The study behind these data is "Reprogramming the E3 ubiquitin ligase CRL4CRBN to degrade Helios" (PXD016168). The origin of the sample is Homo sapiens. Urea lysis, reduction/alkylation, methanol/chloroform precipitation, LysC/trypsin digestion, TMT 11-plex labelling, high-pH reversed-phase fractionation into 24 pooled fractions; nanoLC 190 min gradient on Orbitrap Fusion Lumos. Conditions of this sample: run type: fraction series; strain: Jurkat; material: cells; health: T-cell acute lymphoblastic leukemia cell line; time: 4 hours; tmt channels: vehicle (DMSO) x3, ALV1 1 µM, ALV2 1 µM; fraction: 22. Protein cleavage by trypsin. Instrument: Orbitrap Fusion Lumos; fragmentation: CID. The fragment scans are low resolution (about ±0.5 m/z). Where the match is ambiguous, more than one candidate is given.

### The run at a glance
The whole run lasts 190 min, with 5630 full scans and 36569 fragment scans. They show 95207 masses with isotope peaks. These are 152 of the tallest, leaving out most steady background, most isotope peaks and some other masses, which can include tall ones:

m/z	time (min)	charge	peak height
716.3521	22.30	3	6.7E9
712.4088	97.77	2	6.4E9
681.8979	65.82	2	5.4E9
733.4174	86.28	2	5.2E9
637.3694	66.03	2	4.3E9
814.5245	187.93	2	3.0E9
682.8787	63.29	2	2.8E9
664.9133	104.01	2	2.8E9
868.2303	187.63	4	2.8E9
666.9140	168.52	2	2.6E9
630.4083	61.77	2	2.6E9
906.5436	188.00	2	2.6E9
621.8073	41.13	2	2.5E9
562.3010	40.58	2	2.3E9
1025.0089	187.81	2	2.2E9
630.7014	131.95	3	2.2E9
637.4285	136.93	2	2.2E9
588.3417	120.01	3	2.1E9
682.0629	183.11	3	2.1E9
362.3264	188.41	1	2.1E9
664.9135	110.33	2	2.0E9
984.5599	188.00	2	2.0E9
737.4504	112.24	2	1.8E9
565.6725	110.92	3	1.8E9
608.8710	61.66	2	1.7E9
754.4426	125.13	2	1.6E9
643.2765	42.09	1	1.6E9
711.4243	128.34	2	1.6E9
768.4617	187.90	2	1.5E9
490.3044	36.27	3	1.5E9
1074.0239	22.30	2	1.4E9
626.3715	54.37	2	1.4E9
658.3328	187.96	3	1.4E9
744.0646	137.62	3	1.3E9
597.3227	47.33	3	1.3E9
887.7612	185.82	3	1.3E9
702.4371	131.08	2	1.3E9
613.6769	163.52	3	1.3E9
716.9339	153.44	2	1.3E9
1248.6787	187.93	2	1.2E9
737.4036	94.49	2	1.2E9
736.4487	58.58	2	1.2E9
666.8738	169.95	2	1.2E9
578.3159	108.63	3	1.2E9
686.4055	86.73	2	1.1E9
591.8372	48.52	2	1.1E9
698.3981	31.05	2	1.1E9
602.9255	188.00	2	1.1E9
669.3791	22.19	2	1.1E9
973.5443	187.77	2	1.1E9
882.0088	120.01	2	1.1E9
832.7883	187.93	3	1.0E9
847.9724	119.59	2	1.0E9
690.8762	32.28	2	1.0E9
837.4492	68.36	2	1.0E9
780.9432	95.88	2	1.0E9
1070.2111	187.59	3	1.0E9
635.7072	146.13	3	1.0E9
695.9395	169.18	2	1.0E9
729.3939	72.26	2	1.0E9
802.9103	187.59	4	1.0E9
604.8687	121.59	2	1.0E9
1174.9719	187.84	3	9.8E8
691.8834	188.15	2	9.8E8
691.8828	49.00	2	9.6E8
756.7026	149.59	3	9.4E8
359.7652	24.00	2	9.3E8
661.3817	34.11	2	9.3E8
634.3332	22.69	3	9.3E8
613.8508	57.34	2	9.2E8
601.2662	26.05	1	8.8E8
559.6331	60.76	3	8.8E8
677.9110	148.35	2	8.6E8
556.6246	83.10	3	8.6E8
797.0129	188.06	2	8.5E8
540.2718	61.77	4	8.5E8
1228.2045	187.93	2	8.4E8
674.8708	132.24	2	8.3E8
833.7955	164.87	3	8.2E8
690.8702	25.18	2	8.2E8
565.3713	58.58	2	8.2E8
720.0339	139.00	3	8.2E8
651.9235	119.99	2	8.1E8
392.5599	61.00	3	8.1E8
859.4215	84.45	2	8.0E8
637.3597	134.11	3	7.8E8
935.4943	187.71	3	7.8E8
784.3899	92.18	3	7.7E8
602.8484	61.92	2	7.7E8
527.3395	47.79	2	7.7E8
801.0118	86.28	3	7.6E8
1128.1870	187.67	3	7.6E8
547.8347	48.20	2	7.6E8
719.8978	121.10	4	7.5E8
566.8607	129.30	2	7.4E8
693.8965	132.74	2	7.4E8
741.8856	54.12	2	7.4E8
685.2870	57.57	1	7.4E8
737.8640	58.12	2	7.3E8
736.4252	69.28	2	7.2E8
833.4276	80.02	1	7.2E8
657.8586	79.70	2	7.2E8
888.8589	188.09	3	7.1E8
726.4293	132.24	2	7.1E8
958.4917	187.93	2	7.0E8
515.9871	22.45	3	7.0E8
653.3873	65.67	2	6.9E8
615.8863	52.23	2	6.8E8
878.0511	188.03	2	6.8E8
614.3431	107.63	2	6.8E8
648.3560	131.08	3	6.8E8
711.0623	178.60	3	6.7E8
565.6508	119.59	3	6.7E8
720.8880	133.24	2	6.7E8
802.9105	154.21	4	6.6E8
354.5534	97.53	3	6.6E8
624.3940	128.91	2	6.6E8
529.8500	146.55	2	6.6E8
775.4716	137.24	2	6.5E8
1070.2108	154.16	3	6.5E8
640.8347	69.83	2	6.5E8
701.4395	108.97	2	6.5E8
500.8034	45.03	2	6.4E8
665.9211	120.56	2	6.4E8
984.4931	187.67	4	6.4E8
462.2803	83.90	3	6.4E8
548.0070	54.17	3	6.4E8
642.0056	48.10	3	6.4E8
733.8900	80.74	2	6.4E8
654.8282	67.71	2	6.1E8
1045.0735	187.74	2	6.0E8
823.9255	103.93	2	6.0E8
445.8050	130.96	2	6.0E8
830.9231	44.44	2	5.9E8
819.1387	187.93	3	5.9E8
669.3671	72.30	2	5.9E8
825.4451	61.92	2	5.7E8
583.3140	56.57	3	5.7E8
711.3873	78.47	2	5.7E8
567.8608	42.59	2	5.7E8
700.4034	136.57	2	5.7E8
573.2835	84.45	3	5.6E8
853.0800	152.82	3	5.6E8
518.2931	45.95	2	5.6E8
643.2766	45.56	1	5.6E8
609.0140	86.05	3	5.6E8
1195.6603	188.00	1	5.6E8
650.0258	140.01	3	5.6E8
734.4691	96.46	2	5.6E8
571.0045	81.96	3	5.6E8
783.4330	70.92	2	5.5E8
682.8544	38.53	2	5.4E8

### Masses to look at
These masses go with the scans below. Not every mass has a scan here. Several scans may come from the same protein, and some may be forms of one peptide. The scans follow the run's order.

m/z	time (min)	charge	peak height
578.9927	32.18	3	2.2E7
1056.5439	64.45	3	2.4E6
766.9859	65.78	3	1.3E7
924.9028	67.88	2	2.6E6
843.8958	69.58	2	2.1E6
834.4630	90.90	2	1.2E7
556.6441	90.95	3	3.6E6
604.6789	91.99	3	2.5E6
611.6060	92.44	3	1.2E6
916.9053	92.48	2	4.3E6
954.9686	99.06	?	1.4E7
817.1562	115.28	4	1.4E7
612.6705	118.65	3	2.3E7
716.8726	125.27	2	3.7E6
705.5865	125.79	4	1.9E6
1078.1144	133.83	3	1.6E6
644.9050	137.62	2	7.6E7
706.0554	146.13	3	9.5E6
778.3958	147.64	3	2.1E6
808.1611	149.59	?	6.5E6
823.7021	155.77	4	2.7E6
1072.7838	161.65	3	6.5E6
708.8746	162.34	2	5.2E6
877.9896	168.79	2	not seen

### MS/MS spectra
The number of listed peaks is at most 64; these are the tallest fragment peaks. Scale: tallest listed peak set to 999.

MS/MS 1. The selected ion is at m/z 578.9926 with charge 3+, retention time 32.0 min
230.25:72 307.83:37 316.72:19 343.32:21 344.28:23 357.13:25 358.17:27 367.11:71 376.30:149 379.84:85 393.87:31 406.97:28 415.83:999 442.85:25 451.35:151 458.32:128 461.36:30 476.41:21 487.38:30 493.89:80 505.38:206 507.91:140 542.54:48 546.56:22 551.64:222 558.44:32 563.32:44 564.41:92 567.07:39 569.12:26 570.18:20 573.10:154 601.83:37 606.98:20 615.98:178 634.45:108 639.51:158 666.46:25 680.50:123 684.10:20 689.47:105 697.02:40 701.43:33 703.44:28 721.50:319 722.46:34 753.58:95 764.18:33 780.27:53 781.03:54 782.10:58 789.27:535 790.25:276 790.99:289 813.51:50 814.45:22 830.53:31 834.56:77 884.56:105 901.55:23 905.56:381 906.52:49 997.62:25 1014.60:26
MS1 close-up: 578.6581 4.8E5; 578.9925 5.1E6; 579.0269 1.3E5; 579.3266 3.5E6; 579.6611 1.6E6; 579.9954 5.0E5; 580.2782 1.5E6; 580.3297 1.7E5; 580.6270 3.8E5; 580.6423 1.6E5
Matches:
1) [TMT6plex]-IDRTDAISEEK[TMT6plex] 0.99
Assignments: 376.30 = y1 +K[TMT6plex], 505.38 = y2 +E, 634.45 = y3 +E, 721.50 = y4 +S, 834.56 = y5 +I, 905.56 = y6 +A, 639.51 = y9^2 +RTD, 697.02 = y10^2 +D, 343.32 = b1 +[TMT6plex]-I, 458.32 = b2 +D, 830.53 = b5 +RTD, 415.83 = b5^2, 901.55 = b6 +A, 451.35 = b6^2, 1014.60 = b7 +I, 507.91 = b7^2, 551.64 = b8^2 +S, 615.98 = b9^2 +E, 680.50 = b10^2 +E, 487.38 = y2-H2O, 703.44 = y4-H2O, 813.51 = b5-NH3, 884.56 = b6-NH3, 997.62 = b7-NH3, 573.10 = precursor-H2O^3, 722.46 = y4 iso1, 814.45 = b5-NH3 iso1, 906.52 = y6 iso1

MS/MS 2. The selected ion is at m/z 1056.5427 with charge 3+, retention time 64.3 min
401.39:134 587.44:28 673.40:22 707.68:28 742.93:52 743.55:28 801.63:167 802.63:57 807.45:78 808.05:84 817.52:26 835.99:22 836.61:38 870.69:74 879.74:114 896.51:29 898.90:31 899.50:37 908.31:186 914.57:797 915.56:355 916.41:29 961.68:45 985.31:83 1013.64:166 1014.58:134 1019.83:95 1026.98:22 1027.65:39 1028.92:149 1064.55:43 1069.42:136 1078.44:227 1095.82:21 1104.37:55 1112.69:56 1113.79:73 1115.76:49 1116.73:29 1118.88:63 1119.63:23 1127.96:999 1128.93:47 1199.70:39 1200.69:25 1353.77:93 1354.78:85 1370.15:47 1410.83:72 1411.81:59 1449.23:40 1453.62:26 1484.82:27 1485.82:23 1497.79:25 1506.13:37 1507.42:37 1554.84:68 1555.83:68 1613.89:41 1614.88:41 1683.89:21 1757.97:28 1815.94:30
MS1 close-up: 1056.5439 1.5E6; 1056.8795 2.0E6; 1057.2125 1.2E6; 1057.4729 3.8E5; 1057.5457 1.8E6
Matches:
1) [TMT6plex]-K[TMT6plex]VDC[Carbamidomethyl]PGPGSGAEGSGPGSVVPGSSGVGTPR 0.99
Assignments: 673.40 = y7, 817.52 = y9 +GS, 914.57 = y10 +P, 1013.64 = y11 +V, 1112.69 = y12 +V, 1199.70 = y13 +S, 1353.77 = y15 +PG, 1410.83 = y16 +G, 1554.84 = y18 +GS, 1683.89 = y19 +E, 1104.37 = y26^2, 587.44 = b1 +[TMT6plex]-K[TMT6plex], 801.63 = b3 +VD, 401.39 = b3^2, 961.68 = b4 +C[Carbamidomethyl], 1115.76 = b6 +PG, 1484.82 = b11, 1613.89 = b12 +E, 835.99 = b13^2 +G, 1757.97 = b14 +S, 879.74 = b14^2, 908.31 = b15^2 +G, 985.31 = b17^2 +PG, 1028.92 = b18^2 +S, 1078.44 = b19^2 +V, 1127.96 = b20^2 +V, 896.51 = y10-H2O, 1019.83 = b18-H2O^2, 1069.42 = b19-H2O^2, 802.63 = b3 iso1, 915.56 = y10 iso1, 1014.58 = y11 iso1, 1116.73 = b6 iso1, 1200.69 = y13 iso1, 1354.78 = y15 iso1, 1411.81 = y16 iso1, 1485.82 = b11 iso1, 1555.83 = y18 iso1, 1614.88 = b12 iso1

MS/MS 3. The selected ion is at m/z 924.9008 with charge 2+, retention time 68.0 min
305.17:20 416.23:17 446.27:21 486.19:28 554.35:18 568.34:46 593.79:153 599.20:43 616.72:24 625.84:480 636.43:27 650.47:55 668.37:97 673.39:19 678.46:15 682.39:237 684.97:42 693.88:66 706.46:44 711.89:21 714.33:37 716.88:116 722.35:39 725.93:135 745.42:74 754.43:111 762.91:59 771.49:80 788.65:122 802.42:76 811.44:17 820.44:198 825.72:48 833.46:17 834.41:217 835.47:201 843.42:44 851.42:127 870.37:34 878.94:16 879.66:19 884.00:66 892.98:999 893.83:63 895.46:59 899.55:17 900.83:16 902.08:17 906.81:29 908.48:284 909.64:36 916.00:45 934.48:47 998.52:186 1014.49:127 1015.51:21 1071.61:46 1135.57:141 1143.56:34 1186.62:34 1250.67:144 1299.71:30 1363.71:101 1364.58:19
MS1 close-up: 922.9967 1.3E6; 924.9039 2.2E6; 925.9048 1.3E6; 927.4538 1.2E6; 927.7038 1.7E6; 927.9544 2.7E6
Matches:
1) [TMT6plex]-SEM[Oxidation]IEYHDISGC[Carbamidomethyl]Y 0.99
Assignments: 486.19 = y4, 599.20 = y5 +I, 714.33 = y6 +D, 851.42 = y7 +H, 1014.49 = y8 +Y, 1143.56 = y9 +E, 446.27 = b2 +[TMT6plex]-SE, 706.46 = b4 +M[Oxidation]I, 835.47 = b5 +E, 998.52 = b6 +Y, 1135.57 = b7 +H, 568.34 = b7^2, 1250.67 = b8 +D, 625.84 = b8^2, 1363.71 = b9 +I, 682.39 = b9^2, 725.93 = b10^2 +S, 754.43 = b11^2 +G, 834.41 = b12^2 +C[Carbamidomethyl], 716.88 = b10-H2O^2, 916.00 = precursor-H2O^2, 1015.51 = y8 iso1, 1364.58 = b9 iso1

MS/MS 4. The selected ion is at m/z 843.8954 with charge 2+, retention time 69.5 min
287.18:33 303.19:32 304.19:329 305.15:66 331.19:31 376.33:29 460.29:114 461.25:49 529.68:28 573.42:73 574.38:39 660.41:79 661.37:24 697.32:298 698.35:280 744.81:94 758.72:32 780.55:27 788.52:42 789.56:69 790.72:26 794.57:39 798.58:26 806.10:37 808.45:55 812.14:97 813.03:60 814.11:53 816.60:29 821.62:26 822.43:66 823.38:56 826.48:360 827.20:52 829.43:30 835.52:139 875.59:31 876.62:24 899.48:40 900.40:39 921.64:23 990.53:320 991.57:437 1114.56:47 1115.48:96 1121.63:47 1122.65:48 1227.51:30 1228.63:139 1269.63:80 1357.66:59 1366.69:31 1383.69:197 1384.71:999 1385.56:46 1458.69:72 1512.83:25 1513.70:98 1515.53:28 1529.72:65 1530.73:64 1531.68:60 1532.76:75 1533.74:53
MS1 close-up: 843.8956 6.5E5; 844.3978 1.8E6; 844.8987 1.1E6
Matches:
1) [TMT6plex]-TELSQSDMFDQ[Deamidated]R 0.80
Assignments: 304.19 = y2 +Q[Deamidated]R, 697.32 = y5 +MFD, 899.48 = y7 +SD, 1114.56 = y9 +SQ, 1227.51 = y10 +L, 331.19 = b1 +[TMT6plex]-T, 460.29 = b2 +E, 573.42 = b3 +L, 660.41 = b4 +S, 788.52 = b5 +Q, 875.59 = b6 +S, 990.53 = b7 +D, 1121.63 = b8 +M, 1383.69 = b10 +FD, 1512.83 = b11 +Q[Deamidated], 287.18 = y2-NH3, 1366.69 = b10-NH3, 303.19 = a1, 661.37 = b4 iso1

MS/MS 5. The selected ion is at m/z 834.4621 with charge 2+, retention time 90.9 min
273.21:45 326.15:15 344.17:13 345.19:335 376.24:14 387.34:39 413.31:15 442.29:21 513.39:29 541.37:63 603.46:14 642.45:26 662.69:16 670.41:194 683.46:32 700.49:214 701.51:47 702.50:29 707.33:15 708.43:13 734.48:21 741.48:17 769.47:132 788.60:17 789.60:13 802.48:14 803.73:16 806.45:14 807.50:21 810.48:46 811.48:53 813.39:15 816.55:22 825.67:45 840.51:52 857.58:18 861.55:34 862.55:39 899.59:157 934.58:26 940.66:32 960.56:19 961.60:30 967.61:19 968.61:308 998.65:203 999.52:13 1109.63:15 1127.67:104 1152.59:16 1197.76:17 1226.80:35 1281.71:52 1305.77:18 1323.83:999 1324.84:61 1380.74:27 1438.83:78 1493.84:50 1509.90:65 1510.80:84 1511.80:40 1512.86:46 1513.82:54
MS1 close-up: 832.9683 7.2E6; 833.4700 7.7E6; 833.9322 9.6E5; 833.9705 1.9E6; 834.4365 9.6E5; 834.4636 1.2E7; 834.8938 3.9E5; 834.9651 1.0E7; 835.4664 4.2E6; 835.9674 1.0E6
Matches:
1) [TMT6plex]-DPVEVAQPSEVLR 0.99
Assignments: 387.34 = y3 +VLR, 700.49 = y6 +PSE, 899.59 = y8 +AQ, 998.65 = y9 +V, 1127.67 = y10 +E, 1226.80 = y11 +V, 1323.83 = y12 +P, 345.19 = b1 +[TMT6plex]-D, 442.29 = b2 +P, 541.37 = b3 +V, 670.41 = b4 +E, 769.47 = b5 +V, 840.51 = b6 +A, 968.61 = b7 +Q, 1281.71 = b10 +PSE, 1380.74 = b11 +V, 1493.84 = b12 +L, 683.46 = y6-NH3, 810.48 = y7-H2O, 811.48 = y7-NH3, 1109.63 = y10-H2O, 1305.77 = y12-H2O, 513.39 = a3, 642.45 = a4, 940.66 = a7, 825.67 = precursor-H2O^2, 701.51 = y6 iso1, 999.52 = y9 iso1, 1324.84 = y12 iso1

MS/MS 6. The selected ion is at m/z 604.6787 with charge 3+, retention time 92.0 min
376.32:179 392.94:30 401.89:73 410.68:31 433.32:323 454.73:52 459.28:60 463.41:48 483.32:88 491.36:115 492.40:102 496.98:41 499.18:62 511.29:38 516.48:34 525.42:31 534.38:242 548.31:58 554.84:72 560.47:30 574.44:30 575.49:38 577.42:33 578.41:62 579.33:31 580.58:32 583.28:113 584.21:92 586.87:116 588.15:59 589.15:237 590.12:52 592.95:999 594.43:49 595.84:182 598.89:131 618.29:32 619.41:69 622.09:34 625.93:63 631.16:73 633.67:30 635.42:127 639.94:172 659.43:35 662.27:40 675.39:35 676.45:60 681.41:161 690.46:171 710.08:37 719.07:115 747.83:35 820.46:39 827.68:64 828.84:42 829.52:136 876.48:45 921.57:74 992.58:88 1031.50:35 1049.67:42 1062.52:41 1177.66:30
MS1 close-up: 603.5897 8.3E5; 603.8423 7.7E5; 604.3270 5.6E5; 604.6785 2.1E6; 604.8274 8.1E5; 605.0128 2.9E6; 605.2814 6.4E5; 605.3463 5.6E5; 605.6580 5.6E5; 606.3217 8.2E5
Matches:
1) LREIFGLYGQTTGK[TMT6plex] 0.99
Assignments: 376.32 = y1 +K[TMT6plex], 433.32 = y2 +G, 534.38 = y3 +T, 635.42 = y4 +T, 820.46 = y6 +GQ, 577.42 = y9^2 +GLY, 659.43 = b5, 829.52 = b7 +GL, 992.58 = b8 +Y, 496.98 = b8^2, 1049.67 = b9 +G, 525.42 = b9^2, 1177.66 = b10 +Q, 589.15 = b10^2, 639.94 = b11^2 +T, 690.46 = b12^2 +T, 719.07 = b13^2 +G, 483.32 = y7-H2O^2, 681.41 = b12-H2O^2, 598.89 = precursor-H2O^3

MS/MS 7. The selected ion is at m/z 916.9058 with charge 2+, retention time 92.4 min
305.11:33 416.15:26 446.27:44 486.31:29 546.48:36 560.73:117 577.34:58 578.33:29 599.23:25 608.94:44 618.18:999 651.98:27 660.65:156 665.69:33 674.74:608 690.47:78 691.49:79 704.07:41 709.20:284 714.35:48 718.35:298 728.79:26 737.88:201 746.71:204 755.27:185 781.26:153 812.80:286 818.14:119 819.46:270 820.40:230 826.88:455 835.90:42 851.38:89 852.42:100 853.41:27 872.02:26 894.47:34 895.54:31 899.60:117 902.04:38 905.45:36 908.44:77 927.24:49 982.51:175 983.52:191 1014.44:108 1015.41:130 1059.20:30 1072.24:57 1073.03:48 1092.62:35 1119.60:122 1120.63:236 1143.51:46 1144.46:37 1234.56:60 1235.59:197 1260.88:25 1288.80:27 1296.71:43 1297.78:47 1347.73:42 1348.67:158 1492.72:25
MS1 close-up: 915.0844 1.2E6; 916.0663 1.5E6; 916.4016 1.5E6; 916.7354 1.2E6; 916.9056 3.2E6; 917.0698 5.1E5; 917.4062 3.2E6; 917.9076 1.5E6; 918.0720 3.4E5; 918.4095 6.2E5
Relative to scan 3, this peptide measures about 15.99 Da lighter. The peaks in common include scan 3's b2, y4, y5, y6, y7, y8 and y9. Moved by the same mass: that scan's b4 to 690.47, b5 to 819.46, b6 to 982.51, b7 to 1119.60, b8 to 1234.56.
Matches:
1) [TMT6plex]-SEMIEYHDISGC[Carbamidomethyl]Y 0.99
Assignments: 486.31 = y4, 599.23 = y5 +I, 714.35 = y6 +D, 851.38 = y7 +H, 1014.44 = y8 +Y, 1143.51 = y9 +E, 446.27 = b2 +[TMT6plex]-SE, 577.34 = b3 +M, 690.47 = b4 +I, 819.46 = b5 +E, 982.51 = b6 +Y, 1119.60 = b7 +H, 1234.56 = b8 +D, 618.18 = b8^2, 1347.73 = b9 +I, 674.74 = b9^2, 746.71 = b11^2 +SG, 578.33 = b3 iso1, 1144.46 = y9 iso1

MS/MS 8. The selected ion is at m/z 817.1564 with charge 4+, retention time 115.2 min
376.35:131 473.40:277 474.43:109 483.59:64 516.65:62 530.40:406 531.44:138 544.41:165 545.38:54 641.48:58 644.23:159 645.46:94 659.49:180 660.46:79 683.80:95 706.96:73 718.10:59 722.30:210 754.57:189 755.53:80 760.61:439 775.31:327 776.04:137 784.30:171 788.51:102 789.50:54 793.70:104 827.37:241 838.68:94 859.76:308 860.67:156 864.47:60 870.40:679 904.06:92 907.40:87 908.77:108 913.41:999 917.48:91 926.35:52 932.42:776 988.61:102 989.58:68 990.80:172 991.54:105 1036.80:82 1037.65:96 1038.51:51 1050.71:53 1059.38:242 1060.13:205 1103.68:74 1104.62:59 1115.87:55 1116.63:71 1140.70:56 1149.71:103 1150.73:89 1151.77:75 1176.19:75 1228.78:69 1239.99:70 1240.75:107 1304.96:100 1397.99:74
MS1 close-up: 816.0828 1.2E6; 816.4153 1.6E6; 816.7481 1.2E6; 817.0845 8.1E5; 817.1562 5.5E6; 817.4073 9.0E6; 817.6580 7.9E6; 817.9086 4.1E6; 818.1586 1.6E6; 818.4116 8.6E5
Matches:
1) [TMT6plex]-GQEPLGPGALHFDLRDDDDAEEEGPK[TMT6plex] 0.99
Assignments: 376.35 = y1 +K[TMT6plex], 473.40 = y2 +P, 530.40 = y3 +G, 659.49 = y4 +E, 788.51 = y5 +E, 988.61 = y7 +AE, 1103.68 = y8 +D, 859.76 = y13^2, 990.80 = y15^2 +FD, 1059.38 = y16^2 +H, 1115.87 = y17^2 +L, 544.41 = b3 +[TMT6plex]-GQE, 754.57 = b5 +PL, 1149.71 = b10, 644.23 = b11^2 +H, 775.31 = b13^2 +FD, 474.43 = y2 iso1, 531.44 = y3 iso1, 545.38 = b3 iso1, 660.46 = y4 iso1, 755.53 = b5 iso1, 789.50 = y5 iso1, 989.58 = y7 iso1, 1104.62 = y8 iso1, 1150.73 = b10 iso1

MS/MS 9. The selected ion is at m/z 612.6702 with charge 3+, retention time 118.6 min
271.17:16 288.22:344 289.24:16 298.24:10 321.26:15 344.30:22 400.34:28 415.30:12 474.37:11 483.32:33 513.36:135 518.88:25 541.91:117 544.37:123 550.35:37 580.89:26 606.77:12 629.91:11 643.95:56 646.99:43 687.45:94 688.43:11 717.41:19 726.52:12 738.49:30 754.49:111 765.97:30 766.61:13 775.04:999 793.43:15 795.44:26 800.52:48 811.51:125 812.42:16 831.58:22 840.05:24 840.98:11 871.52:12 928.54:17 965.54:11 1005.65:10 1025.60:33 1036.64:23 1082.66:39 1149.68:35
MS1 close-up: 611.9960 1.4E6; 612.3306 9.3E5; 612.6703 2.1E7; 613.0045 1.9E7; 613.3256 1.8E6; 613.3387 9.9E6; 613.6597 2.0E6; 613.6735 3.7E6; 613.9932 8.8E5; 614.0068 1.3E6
Compared with scan 8, this peptide measures about 1429.61 Da lighter. Recurring here: that scan's b3, b5, b10, b11^2 and b13^2. Shifted by that mass, divided by the ion's charge: that scan's y16^2 to 344.30 (y5^2 here).
Matches:
1) [TMT6plex]-GQEPLGPGALHFDLR 0.99
Assignments: 288.22 = y2 +LR, 550.35 = y4 +FD, 687.45 = y5 +H, 344.30 = y5^2, 800.52 = y6 +L, 871.52 = y7 +A, 928.54 = y8 +G, 1025.60 = y9 +P, 513.36 = y9^2, 1082.66 = y10 +G, 541.91 = y10^2, 646.99 = y12^2 +PL, 415.30 = b2 +[TMT6plex]-GQ, 544.37 = b3 +E, 754.49 = b5 +PL, 811.51 = b6 +G, 965.54 = b8 +PG, 483.32 = b8^2, 1036.64 = b9 +A, 518.88 = b9^2, 1149.68 = b10 +L, 643.95 = b11^2 +H, 775.04 = b13^2 +FD, 831.58 = b14^2 +L, 765.97 = b13-H2O^2, 688.43 = y5 iso1, 812.42 = b6 iso1

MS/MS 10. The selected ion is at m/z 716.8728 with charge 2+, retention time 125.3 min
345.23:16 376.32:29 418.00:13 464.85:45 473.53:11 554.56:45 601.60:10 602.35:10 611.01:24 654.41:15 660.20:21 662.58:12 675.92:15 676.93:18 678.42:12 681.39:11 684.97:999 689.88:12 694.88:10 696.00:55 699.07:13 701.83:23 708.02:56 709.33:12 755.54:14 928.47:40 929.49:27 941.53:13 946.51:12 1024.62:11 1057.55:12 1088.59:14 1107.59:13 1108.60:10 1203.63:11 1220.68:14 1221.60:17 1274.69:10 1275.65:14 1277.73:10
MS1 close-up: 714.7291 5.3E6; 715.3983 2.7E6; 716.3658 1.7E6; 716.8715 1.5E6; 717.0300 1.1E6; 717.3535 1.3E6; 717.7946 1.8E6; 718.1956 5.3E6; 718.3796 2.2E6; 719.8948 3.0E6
Matches:
1) [TMT6plex]-DM[Oxidation]WTFMK[TMT6plex] 0.90
Assignments: 376.32 = y1 +K[TMT6plex], 1057.55 = b6, 660.20 = b3-H2O, 708.02 = precursor-H2O^2

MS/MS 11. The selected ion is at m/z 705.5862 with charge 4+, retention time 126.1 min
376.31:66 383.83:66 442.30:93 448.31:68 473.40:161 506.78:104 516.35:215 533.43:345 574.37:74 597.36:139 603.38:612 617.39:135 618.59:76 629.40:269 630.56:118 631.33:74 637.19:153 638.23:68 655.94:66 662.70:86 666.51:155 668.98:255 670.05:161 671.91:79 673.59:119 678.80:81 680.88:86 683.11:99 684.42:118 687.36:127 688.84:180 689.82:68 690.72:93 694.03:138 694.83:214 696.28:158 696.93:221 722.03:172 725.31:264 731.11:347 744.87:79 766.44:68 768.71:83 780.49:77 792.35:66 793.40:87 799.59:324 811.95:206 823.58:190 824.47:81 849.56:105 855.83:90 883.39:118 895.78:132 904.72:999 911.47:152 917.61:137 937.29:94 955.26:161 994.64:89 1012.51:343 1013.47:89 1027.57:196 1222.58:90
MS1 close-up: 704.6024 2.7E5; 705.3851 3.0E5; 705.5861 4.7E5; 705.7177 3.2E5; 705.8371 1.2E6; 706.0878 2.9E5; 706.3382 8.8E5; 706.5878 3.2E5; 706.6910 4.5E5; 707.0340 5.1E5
Matches:
1) [TMT6plex]-DYC[Carbamidomethyl]GWTPLHEAC[Carbamidomethyl]NYGHLEIVR 0.99
Assignments: 516.35 = y4, 629.40 = y5 +L, 766.44 = y6 +H, 383.83 = y6^2, 823.58 = y7 +G, 666.51 = y11^2, 731.11 = y12^2 +E, 799.59 = y13^2 +H, 533.43 = y13^3, 855.83 = y14^2 +L, 904.72 = y15^2 +P, 603.38 = y15^3, 955.26 = y16^2 +T, 725.31 = b4, 911.47 = b5 +W, 1012.51 = b6 +T, 1222.58 = b8 +PL, 744.87 = b10^2 +HE, 780.49 = b11^2 +A, 917.61 = b13^2 +C[Carbamidomethyl]N, 1027.57 = b15^2 +YG, 722.03 = y12-H2O^2, 630.56 = y5 iso1, 824.47 = y7 iso1, 1013.47 = b6 iso1

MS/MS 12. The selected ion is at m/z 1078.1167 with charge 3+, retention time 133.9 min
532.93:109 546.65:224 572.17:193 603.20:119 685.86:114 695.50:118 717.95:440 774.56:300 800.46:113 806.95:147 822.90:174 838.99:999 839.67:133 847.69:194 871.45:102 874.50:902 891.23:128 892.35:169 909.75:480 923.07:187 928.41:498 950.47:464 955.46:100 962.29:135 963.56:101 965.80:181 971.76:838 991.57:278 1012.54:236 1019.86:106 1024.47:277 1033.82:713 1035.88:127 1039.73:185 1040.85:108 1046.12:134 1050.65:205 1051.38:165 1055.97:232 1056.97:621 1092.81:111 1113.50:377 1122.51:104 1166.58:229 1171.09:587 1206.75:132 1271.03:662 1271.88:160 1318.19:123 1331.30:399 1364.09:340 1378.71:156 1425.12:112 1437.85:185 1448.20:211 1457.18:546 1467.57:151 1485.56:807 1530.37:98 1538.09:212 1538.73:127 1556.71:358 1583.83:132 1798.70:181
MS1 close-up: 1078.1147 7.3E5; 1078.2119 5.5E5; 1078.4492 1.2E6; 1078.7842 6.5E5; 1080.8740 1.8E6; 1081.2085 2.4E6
Matches:
1) [TMT6plex]-DMM[Oxidation]ANFHLNDLEAPHEDDAEGEGEWD 0.55
2) [TMT6plex]-DM[Oxidation]MANFHLNDLEAPHEDDAEGEGEWD 0.40
These differ only in where the modification sits.
Assignments, taking the likeliest candidate: 892.35 = y8, 1122.51 = y10 +DD, 1485.56 = y13 +PHE, 1556.71 = y14 +A, 1798.70 = y16 +LE, 963.56 = y25^3, 955.46 = b6, 546.65 = b7^2 +H, 603.20 = b8^2 +L, 717.95 = b10^2 +ND, 774.56 = b11^2 +L, 838.99 = b12^2 +E, 874.50 = b13^2 +A, 923.07 = b14^2 +P, 991.57 = b15^2 +H, 1055.97 = b16^2 +E, 1113.50 = b17^2 +D, 1171.09 = b18^2 +D, 1206.75 = b19^2 +A, 1271.03 = b20^2 +E, 1364.09 = b22^2 +GE, 909.75 = b22^3, 1457.18 = b24^2 +GE, 971.76 = b24^3, 1033.82 = b25^3 +W, 1448.20 = b24-H2O^2

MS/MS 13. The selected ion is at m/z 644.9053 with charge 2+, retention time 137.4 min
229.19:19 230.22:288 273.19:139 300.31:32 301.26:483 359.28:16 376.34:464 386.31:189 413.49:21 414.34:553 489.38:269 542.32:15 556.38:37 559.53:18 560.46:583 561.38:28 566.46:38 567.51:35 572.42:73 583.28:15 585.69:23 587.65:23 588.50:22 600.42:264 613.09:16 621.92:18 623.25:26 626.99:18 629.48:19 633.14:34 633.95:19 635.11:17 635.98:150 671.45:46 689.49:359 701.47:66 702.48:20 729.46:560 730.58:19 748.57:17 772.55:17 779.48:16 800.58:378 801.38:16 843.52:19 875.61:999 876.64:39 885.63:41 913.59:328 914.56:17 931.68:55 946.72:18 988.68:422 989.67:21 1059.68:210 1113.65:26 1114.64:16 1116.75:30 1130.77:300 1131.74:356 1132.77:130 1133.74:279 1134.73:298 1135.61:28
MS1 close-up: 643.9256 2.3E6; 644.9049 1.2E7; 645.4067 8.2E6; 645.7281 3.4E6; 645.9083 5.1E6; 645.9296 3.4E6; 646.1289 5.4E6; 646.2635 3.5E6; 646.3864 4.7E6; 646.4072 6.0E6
Matches:
1) [TMT6plex]-AIWEAIK[TMT6plex] 0.99
Assignments: 376.34 = y1 +K[TMT6plex], 489.38 = y2 +I, 560.46 = y3 +A, 689.49 = y4 +E, 875.61 = y5 +W, 988.68 = y6 +I, 301.26 = b1 +[TMT6plex]-A, 414.34 = b2 +I, 600.42 = b3 +W, 729.46 = b4 +E, 800.58 = b5 +A, 913.59 = b6 +I, 671.45 = y4-H2O, 273.19 = a1, 386.31 = a2, 572.42 = a3, 701.47 = a4, 885.63 = a6, 635.98 = precursor-H2O^2, 561.38 = y3 iso1, 730.58 = b4 iso1, 801.38 = b5 iso1, 876.64 = y5 iso1, 914.56 = b6 iso1, 989.67 = y6 iso1

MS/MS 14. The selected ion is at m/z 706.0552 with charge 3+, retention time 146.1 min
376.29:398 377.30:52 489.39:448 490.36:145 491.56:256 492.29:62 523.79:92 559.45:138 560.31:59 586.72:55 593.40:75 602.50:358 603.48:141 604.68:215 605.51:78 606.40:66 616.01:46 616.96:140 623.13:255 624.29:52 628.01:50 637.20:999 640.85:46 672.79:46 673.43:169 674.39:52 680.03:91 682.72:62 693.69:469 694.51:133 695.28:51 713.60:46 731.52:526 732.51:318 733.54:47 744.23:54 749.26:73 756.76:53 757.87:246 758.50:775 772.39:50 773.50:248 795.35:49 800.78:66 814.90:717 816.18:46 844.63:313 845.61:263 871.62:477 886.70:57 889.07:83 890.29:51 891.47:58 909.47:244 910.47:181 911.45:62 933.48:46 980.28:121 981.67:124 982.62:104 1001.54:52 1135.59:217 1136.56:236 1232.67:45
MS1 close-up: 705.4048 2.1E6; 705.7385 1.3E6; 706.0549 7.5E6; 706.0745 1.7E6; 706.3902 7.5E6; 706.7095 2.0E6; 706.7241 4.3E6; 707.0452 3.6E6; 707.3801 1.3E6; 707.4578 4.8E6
Matches:
1) [TMT6plex]-DFMATNPEHLEILK[TMT6plex] 0.99
Assignments: 376.29 = y1 +K[TMT6plex], 489.39 = y2 +L, 602.50 = y3 +I, 731.52 = y4 +E, 844.63 = y5 +L, 981.67 = y6 +H, 491.56 = y6^2, 604.68 = y8^2 +PE, 886.70 = y13^2, 492.29 = b2 +[TMT6plex]-DF, 795.35 = b5 +MAT, 909.47 = b6 +N, 1135.59 = b8 +PE, 637.20 = b9^2 +H, 693.69 = b10^2 +L, 757.87 = b11^2 +E, 814.90 = b12^2 +I, 713.60 = y4-H2O, 891.47 = b6-H2O, 559.45 = b8-H2O^2, 377.30 = y1 iso1, 490.36 = y2 iso1, 603.48 = y3 iso1, 732.51 = y4 iso1, 910.47 = b6 iso1

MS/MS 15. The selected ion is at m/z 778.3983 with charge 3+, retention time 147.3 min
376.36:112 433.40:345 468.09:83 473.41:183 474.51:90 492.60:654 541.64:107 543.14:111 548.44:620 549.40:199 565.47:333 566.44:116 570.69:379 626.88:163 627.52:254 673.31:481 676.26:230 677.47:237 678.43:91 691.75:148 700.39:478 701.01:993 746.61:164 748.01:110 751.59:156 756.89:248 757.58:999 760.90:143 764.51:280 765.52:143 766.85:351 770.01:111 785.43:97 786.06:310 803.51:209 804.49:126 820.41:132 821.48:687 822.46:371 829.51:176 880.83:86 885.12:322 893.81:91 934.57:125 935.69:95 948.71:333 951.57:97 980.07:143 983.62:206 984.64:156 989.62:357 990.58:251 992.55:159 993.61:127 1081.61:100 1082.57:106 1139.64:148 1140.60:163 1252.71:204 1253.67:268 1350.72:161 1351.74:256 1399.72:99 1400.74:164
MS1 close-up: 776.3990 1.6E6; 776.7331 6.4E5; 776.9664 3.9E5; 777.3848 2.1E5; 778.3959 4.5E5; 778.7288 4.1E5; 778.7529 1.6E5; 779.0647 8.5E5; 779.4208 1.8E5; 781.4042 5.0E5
Matches:
1) [TMT6plex]-SFTPDSQFIM[Oxidation]IGSEDGK[TMT6plex] 0.99
Assignments: 376.36 = y1 +K[TMT6plex], 433.40 = y2 +G, 548.44 = y3 +D, 677.47 = y4 +E, 764.51 = y5 +S, 821.48 = y6 +G, 934.57 = y7 +I, 468.09 = y7^2, 1081.61 = y8 +M[Oxidation], 541.64 = y8^2, 885.12 = y14^2, 565.47 = b3 +[TMT6plex]-SFT, 992.55 = b7, 1139.64 = b8 +F, 570.69 = b8^2, 1252.71 = b9 +I, 626.88 = b9^2, 1399.72 = b10 +M[Oxidation], 700.39 = b10^2, 756.89 = b11^2 +I, 785.43 = b12^2 +G, 893.81 = b14^2 +SE, 803.51 = y6-H2O, 770.01 = y12-H2O^2, 748.01 = b11-H2O^2, 549.40 = y3 iso1, 566.44 = b3 iso1, 678.43 = y4 iso1, 765.52 = y5 iso1, 822.46 = y6 iso1, 993.61 = b7 iso1

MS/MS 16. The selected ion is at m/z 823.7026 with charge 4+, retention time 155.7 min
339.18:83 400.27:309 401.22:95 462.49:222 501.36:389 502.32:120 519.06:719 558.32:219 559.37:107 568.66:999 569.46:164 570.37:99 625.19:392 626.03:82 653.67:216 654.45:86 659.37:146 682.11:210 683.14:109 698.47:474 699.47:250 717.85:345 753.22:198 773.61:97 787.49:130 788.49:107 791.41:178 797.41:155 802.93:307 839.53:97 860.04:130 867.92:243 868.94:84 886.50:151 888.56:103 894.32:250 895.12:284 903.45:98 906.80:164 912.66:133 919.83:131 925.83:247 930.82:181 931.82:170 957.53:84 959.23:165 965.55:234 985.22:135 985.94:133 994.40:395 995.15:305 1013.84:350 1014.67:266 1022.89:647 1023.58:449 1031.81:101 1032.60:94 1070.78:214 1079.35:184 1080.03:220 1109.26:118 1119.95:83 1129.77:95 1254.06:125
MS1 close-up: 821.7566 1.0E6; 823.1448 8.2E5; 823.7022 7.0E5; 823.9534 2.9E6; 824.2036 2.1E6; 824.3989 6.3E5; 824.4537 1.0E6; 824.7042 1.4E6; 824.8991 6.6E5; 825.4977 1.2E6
Matches:
1) [TMT6plex]-SPGVQPQLVLGGAAQTASLGTATAVQTGTPQR 0.90
Assignments: 400.27 = y3 +PQR, 501.36 = y4 +T, 558.32 = y5 +G, 659.37 = y6 +T, 787.49 = y7 +Q, 886.50 = y8 +V, 957.53 = y9 +A, 1129.77 = y11 +AT, 965.55 = y20^2, 1079.35 = y23^2 +LGG, 698.47 = b5, 519.06 = b8^2 +PQL, 867.92 = b16^2, 1031.81 = b20^2, 894.32 = b17-H2O^2 or y18^2, 994.40 = y21^2 or b19-H2O^2, 1022.89 = y22^2 or b20-H2O^2, 401.22 = y3 iso1, 502.32 = y4 iso1, 559.37 = y5 iso1, 699.47 = b5 iso1

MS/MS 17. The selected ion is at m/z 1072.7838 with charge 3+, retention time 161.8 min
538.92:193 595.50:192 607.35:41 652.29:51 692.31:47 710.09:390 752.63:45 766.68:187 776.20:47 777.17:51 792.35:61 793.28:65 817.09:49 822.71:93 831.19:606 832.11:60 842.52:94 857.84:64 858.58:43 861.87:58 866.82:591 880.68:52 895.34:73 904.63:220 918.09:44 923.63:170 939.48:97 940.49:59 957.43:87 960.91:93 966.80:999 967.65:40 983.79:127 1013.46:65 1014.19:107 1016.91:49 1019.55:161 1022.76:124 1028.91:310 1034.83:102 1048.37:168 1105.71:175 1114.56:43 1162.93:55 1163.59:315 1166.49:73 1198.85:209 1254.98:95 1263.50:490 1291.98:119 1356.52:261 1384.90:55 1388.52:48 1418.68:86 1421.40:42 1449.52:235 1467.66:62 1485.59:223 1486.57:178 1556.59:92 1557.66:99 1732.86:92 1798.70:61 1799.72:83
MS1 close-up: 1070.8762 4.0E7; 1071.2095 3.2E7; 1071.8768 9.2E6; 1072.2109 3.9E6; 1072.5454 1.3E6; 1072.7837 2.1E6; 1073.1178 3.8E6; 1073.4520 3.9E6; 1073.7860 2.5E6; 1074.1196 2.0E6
Matches:
1) [TMT6plex]-DMMANFHLNDLEAPHEDDAEGEGEWD 0.99
Assignments: 692.31 = y6, 1388.52 = y12, 1485.59 = y13 +P, 1556.59 = y14 +A, 1798.70 = y16 +LE, 957.43 = y17^2 +D, 1014.19 = y18^2 +N, 607.35 = b3 +[TMT6plex]-DMM, 792.35 = b5 +AN, 939.48 = b6 +F, 538.92 = b7^2 +H, 595.50 = b8^2 +L, 652.29 = b9^2 +N, 1418.68 = b10 +D, 710.09 = b10^2, 766.68 = b11^2 +L, 831.19 = b12^2 +E, 866.82 = b13^2 +A, 983.79 = b15^2 +PH, 1105.71 = b17^2 +ED, 1162.93 = b18^2 +D, 1198.85 = b19^2 +A, 1263.50 = b20^2 +E, 842.52 = b20^3, 1291.98 = b21^2 +G, 1356.52 = b22^2 +E, 904.63 = b22^3, 1384.90 = b23^2 +G, 923.63 = b23^3, 1449.52 = b24^2 +E, 966.80 = b24^3, 1028.91 = b25^3 +W, 1048.37 = b16^2 or a7, 940.49 = b6 iso1, 1486.57 = y13 iso1, 1557.66 = y14 iso1, 1799.72 = y16 iso1

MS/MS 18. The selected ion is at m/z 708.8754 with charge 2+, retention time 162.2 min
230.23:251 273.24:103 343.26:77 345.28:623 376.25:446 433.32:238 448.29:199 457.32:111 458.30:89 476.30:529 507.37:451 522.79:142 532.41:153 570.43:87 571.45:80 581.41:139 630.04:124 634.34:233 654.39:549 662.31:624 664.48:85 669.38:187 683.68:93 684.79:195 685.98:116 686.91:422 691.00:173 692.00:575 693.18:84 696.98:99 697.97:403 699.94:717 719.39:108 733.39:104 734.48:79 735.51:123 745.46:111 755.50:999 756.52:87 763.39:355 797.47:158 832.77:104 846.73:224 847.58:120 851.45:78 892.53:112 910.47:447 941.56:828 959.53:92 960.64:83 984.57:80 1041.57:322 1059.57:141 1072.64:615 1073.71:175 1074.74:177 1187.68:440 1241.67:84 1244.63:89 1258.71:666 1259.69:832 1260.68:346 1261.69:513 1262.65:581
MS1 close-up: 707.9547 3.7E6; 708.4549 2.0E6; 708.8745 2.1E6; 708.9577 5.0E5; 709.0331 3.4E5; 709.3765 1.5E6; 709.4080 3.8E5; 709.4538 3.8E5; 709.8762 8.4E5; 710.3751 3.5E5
Matches:
1) [TMT6plex]-DMWTFMK[TMT6plex] 0.99
Assignments: 376.25 = y1 +K[TMT6plex], 507.37 = y2 +M, 654.39 = y3 +F, 755.50 = y4 +T, 941.56 = y5 +W, 1072.64 = y6 +M, 345.28 = b1 +[TMT6plex]-D, 476.30 = b2 +M, 662.31 = b3 +W, 763.39 = b4 +T, 910.47 = b5 +F, 1041.57 = b6 +M, 745.46 = b4-H2O, 892.53 = b5-H2O, 448.29 = a2, 634.34 = a3, 699.94 = precursor-H2O^2, 756.52 = y4 iso1, 1073.71 = y6 iso1

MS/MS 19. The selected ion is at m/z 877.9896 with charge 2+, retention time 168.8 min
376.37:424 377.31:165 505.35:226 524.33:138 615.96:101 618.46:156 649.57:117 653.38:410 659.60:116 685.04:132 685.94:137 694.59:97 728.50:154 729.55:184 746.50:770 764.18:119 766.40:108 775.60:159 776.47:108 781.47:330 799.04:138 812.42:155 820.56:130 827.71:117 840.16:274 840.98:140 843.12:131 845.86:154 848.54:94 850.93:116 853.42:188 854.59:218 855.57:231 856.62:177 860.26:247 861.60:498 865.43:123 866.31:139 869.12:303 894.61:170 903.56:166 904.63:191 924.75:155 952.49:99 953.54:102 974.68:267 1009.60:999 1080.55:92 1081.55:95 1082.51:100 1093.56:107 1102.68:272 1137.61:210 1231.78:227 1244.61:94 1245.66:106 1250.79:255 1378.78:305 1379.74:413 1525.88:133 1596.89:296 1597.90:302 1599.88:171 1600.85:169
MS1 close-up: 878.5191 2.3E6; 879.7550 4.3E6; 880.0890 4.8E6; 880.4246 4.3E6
Matches:
1) [TMT6plex]-FFEQLDQIEK[TMT6plex] 0.99
Assignments: 376.37 = y1 +K[TMT6plex], 505.35 = y2 +E, 618.46 = y3 +I, 746.50 = y4 +Q, 861.60 = y5 +D, 974.68 = y6 +L, 1102.68 = y7 +Q, 1231.78 = y8 +E, 1378.78 = y9 +F, 377.31 = b1 +[TMT6plex]-F, 524.33 = b2 +F, 653.38 = b3 +E, 781.47 = b4 +Q, 894.61 = b5 +L, 1009.60 = b6 +D, 1137.61 = b7 +Q, 1250.79 = b8 +I, 1379.74 = b9 +E, 728.50 = y4-H2O, 869.12 = precursor-H2O^2

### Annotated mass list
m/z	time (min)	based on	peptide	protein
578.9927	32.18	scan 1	[TMT6plex]-IDRTDAISEEK[TMT6plex]	SAR1A
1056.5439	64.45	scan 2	[TMT6plex]-K[TMT6plex]VDC[Carbamidomethyl]PGPGSGAEGSGPGSVVPGSSGVGTPR	TAF4
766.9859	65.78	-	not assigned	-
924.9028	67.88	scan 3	[TMT6plex]-SEM[Oxidation]IEYHDISGC[Carbamidomethyl]Y	EPRS1
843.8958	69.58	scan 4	[TMT6plex]-TELSQSDMFDQ[Deamidated]R (uncertain)	ETF1, if the peptide is right
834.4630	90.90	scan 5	[TMT6plex]-DPVEVAQPSEVLR	ELF1
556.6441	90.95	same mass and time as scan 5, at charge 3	[TMT6plex]-DPVEVAQPSEVLR	ELF1
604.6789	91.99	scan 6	LREIFGLYGQTTGK[TMT6plex]	SAR1A
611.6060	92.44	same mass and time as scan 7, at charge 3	[TMT6plex]-SEMIEYHDISGC[Carbamidomethyl]Y	EPRS1
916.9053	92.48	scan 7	[TMT6plex]-SEMIEYHDISGC[Carbamidomethyl]Y	EPRS1
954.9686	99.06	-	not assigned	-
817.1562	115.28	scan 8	[TMT6plex]-GQEPLGPGALHFDLRDDDDAEEEGPK[TMT6plex]	TCF25
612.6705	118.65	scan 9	[TMT6plex]-GQEPLGPGALHFDLR	TCF25
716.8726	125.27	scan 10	[TMT6plex]-DM[Oxidation]WTFMK[TMT6plex]	ZC3H7B
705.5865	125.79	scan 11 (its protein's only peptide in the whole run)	[TMT6plex]-DYC[Carbamidomethyl]GWTPLHEAC[Carbamidomethyl]NYGHLEIVR	TONSL (rests on one peptide)
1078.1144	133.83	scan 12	[TMT6plex]-DMM[Oxidation]ANFHLNDLEAPHEDDAEGEGEWD (site uncertain)	TCF25
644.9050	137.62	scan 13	[TMT6plex]-AIWEAIK[TMT6plex]	EPRS1
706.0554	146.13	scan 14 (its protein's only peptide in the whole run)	[TMT6plex]-DFMATNPEHLEILK[TMT6plex]	EDEM3 (rests on one peptide)
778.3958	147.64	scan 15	[TMT6plex]-SFTPDSQFIM[Oxidation]IGSEDGK[TMT6plex]	WDR82
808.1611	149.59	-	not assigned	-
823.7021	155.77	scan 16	[TMT6plex]-SPGVQPQLVLGGAAQTASLGTATAVQTGTPQR	TAF4
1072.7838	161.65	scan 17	[TMT6plex]-DMMANFHLNDLEAPHEDDAEGEGEWD	TCF25
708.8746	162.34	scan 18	[TMT6plex]-DMWTFMK[TMT6plex]	ZC3H7B
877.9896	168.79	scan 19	[TMT6plex]-FFEQLDQIEK[TMT6plex]	TAF4

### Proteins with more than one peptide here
- Scans 1 and 6: 2 peptides of Small COPII coat GTPase SAR1A (SAR1A, Q9NR31). These scans cover residues 136-160 of its 198 residues.
- Scans 2, 16 and 19: 3 peptides of Transcription initiation factor TFIID subunit 4 (TAF4, O00268). These scans cover residues 543-574, 946-955 and 1019-1048 of its 1085 residues.
- Scans 3, 7 and 13: 2 peptides of Bifunctional glutamate/proline--tRNA ligase (EPRS1, P07814). These scans cover residues 1035-1047 and 1055-1061 of its 1512 residues.
- Scans 8, 9, 12 and 17: 3 peptides of Ribosome quality control complex subunit TCF25 (TCF25, Q9BQ70). These scans cover residues 15-40 and 651-676 of its 676 residues.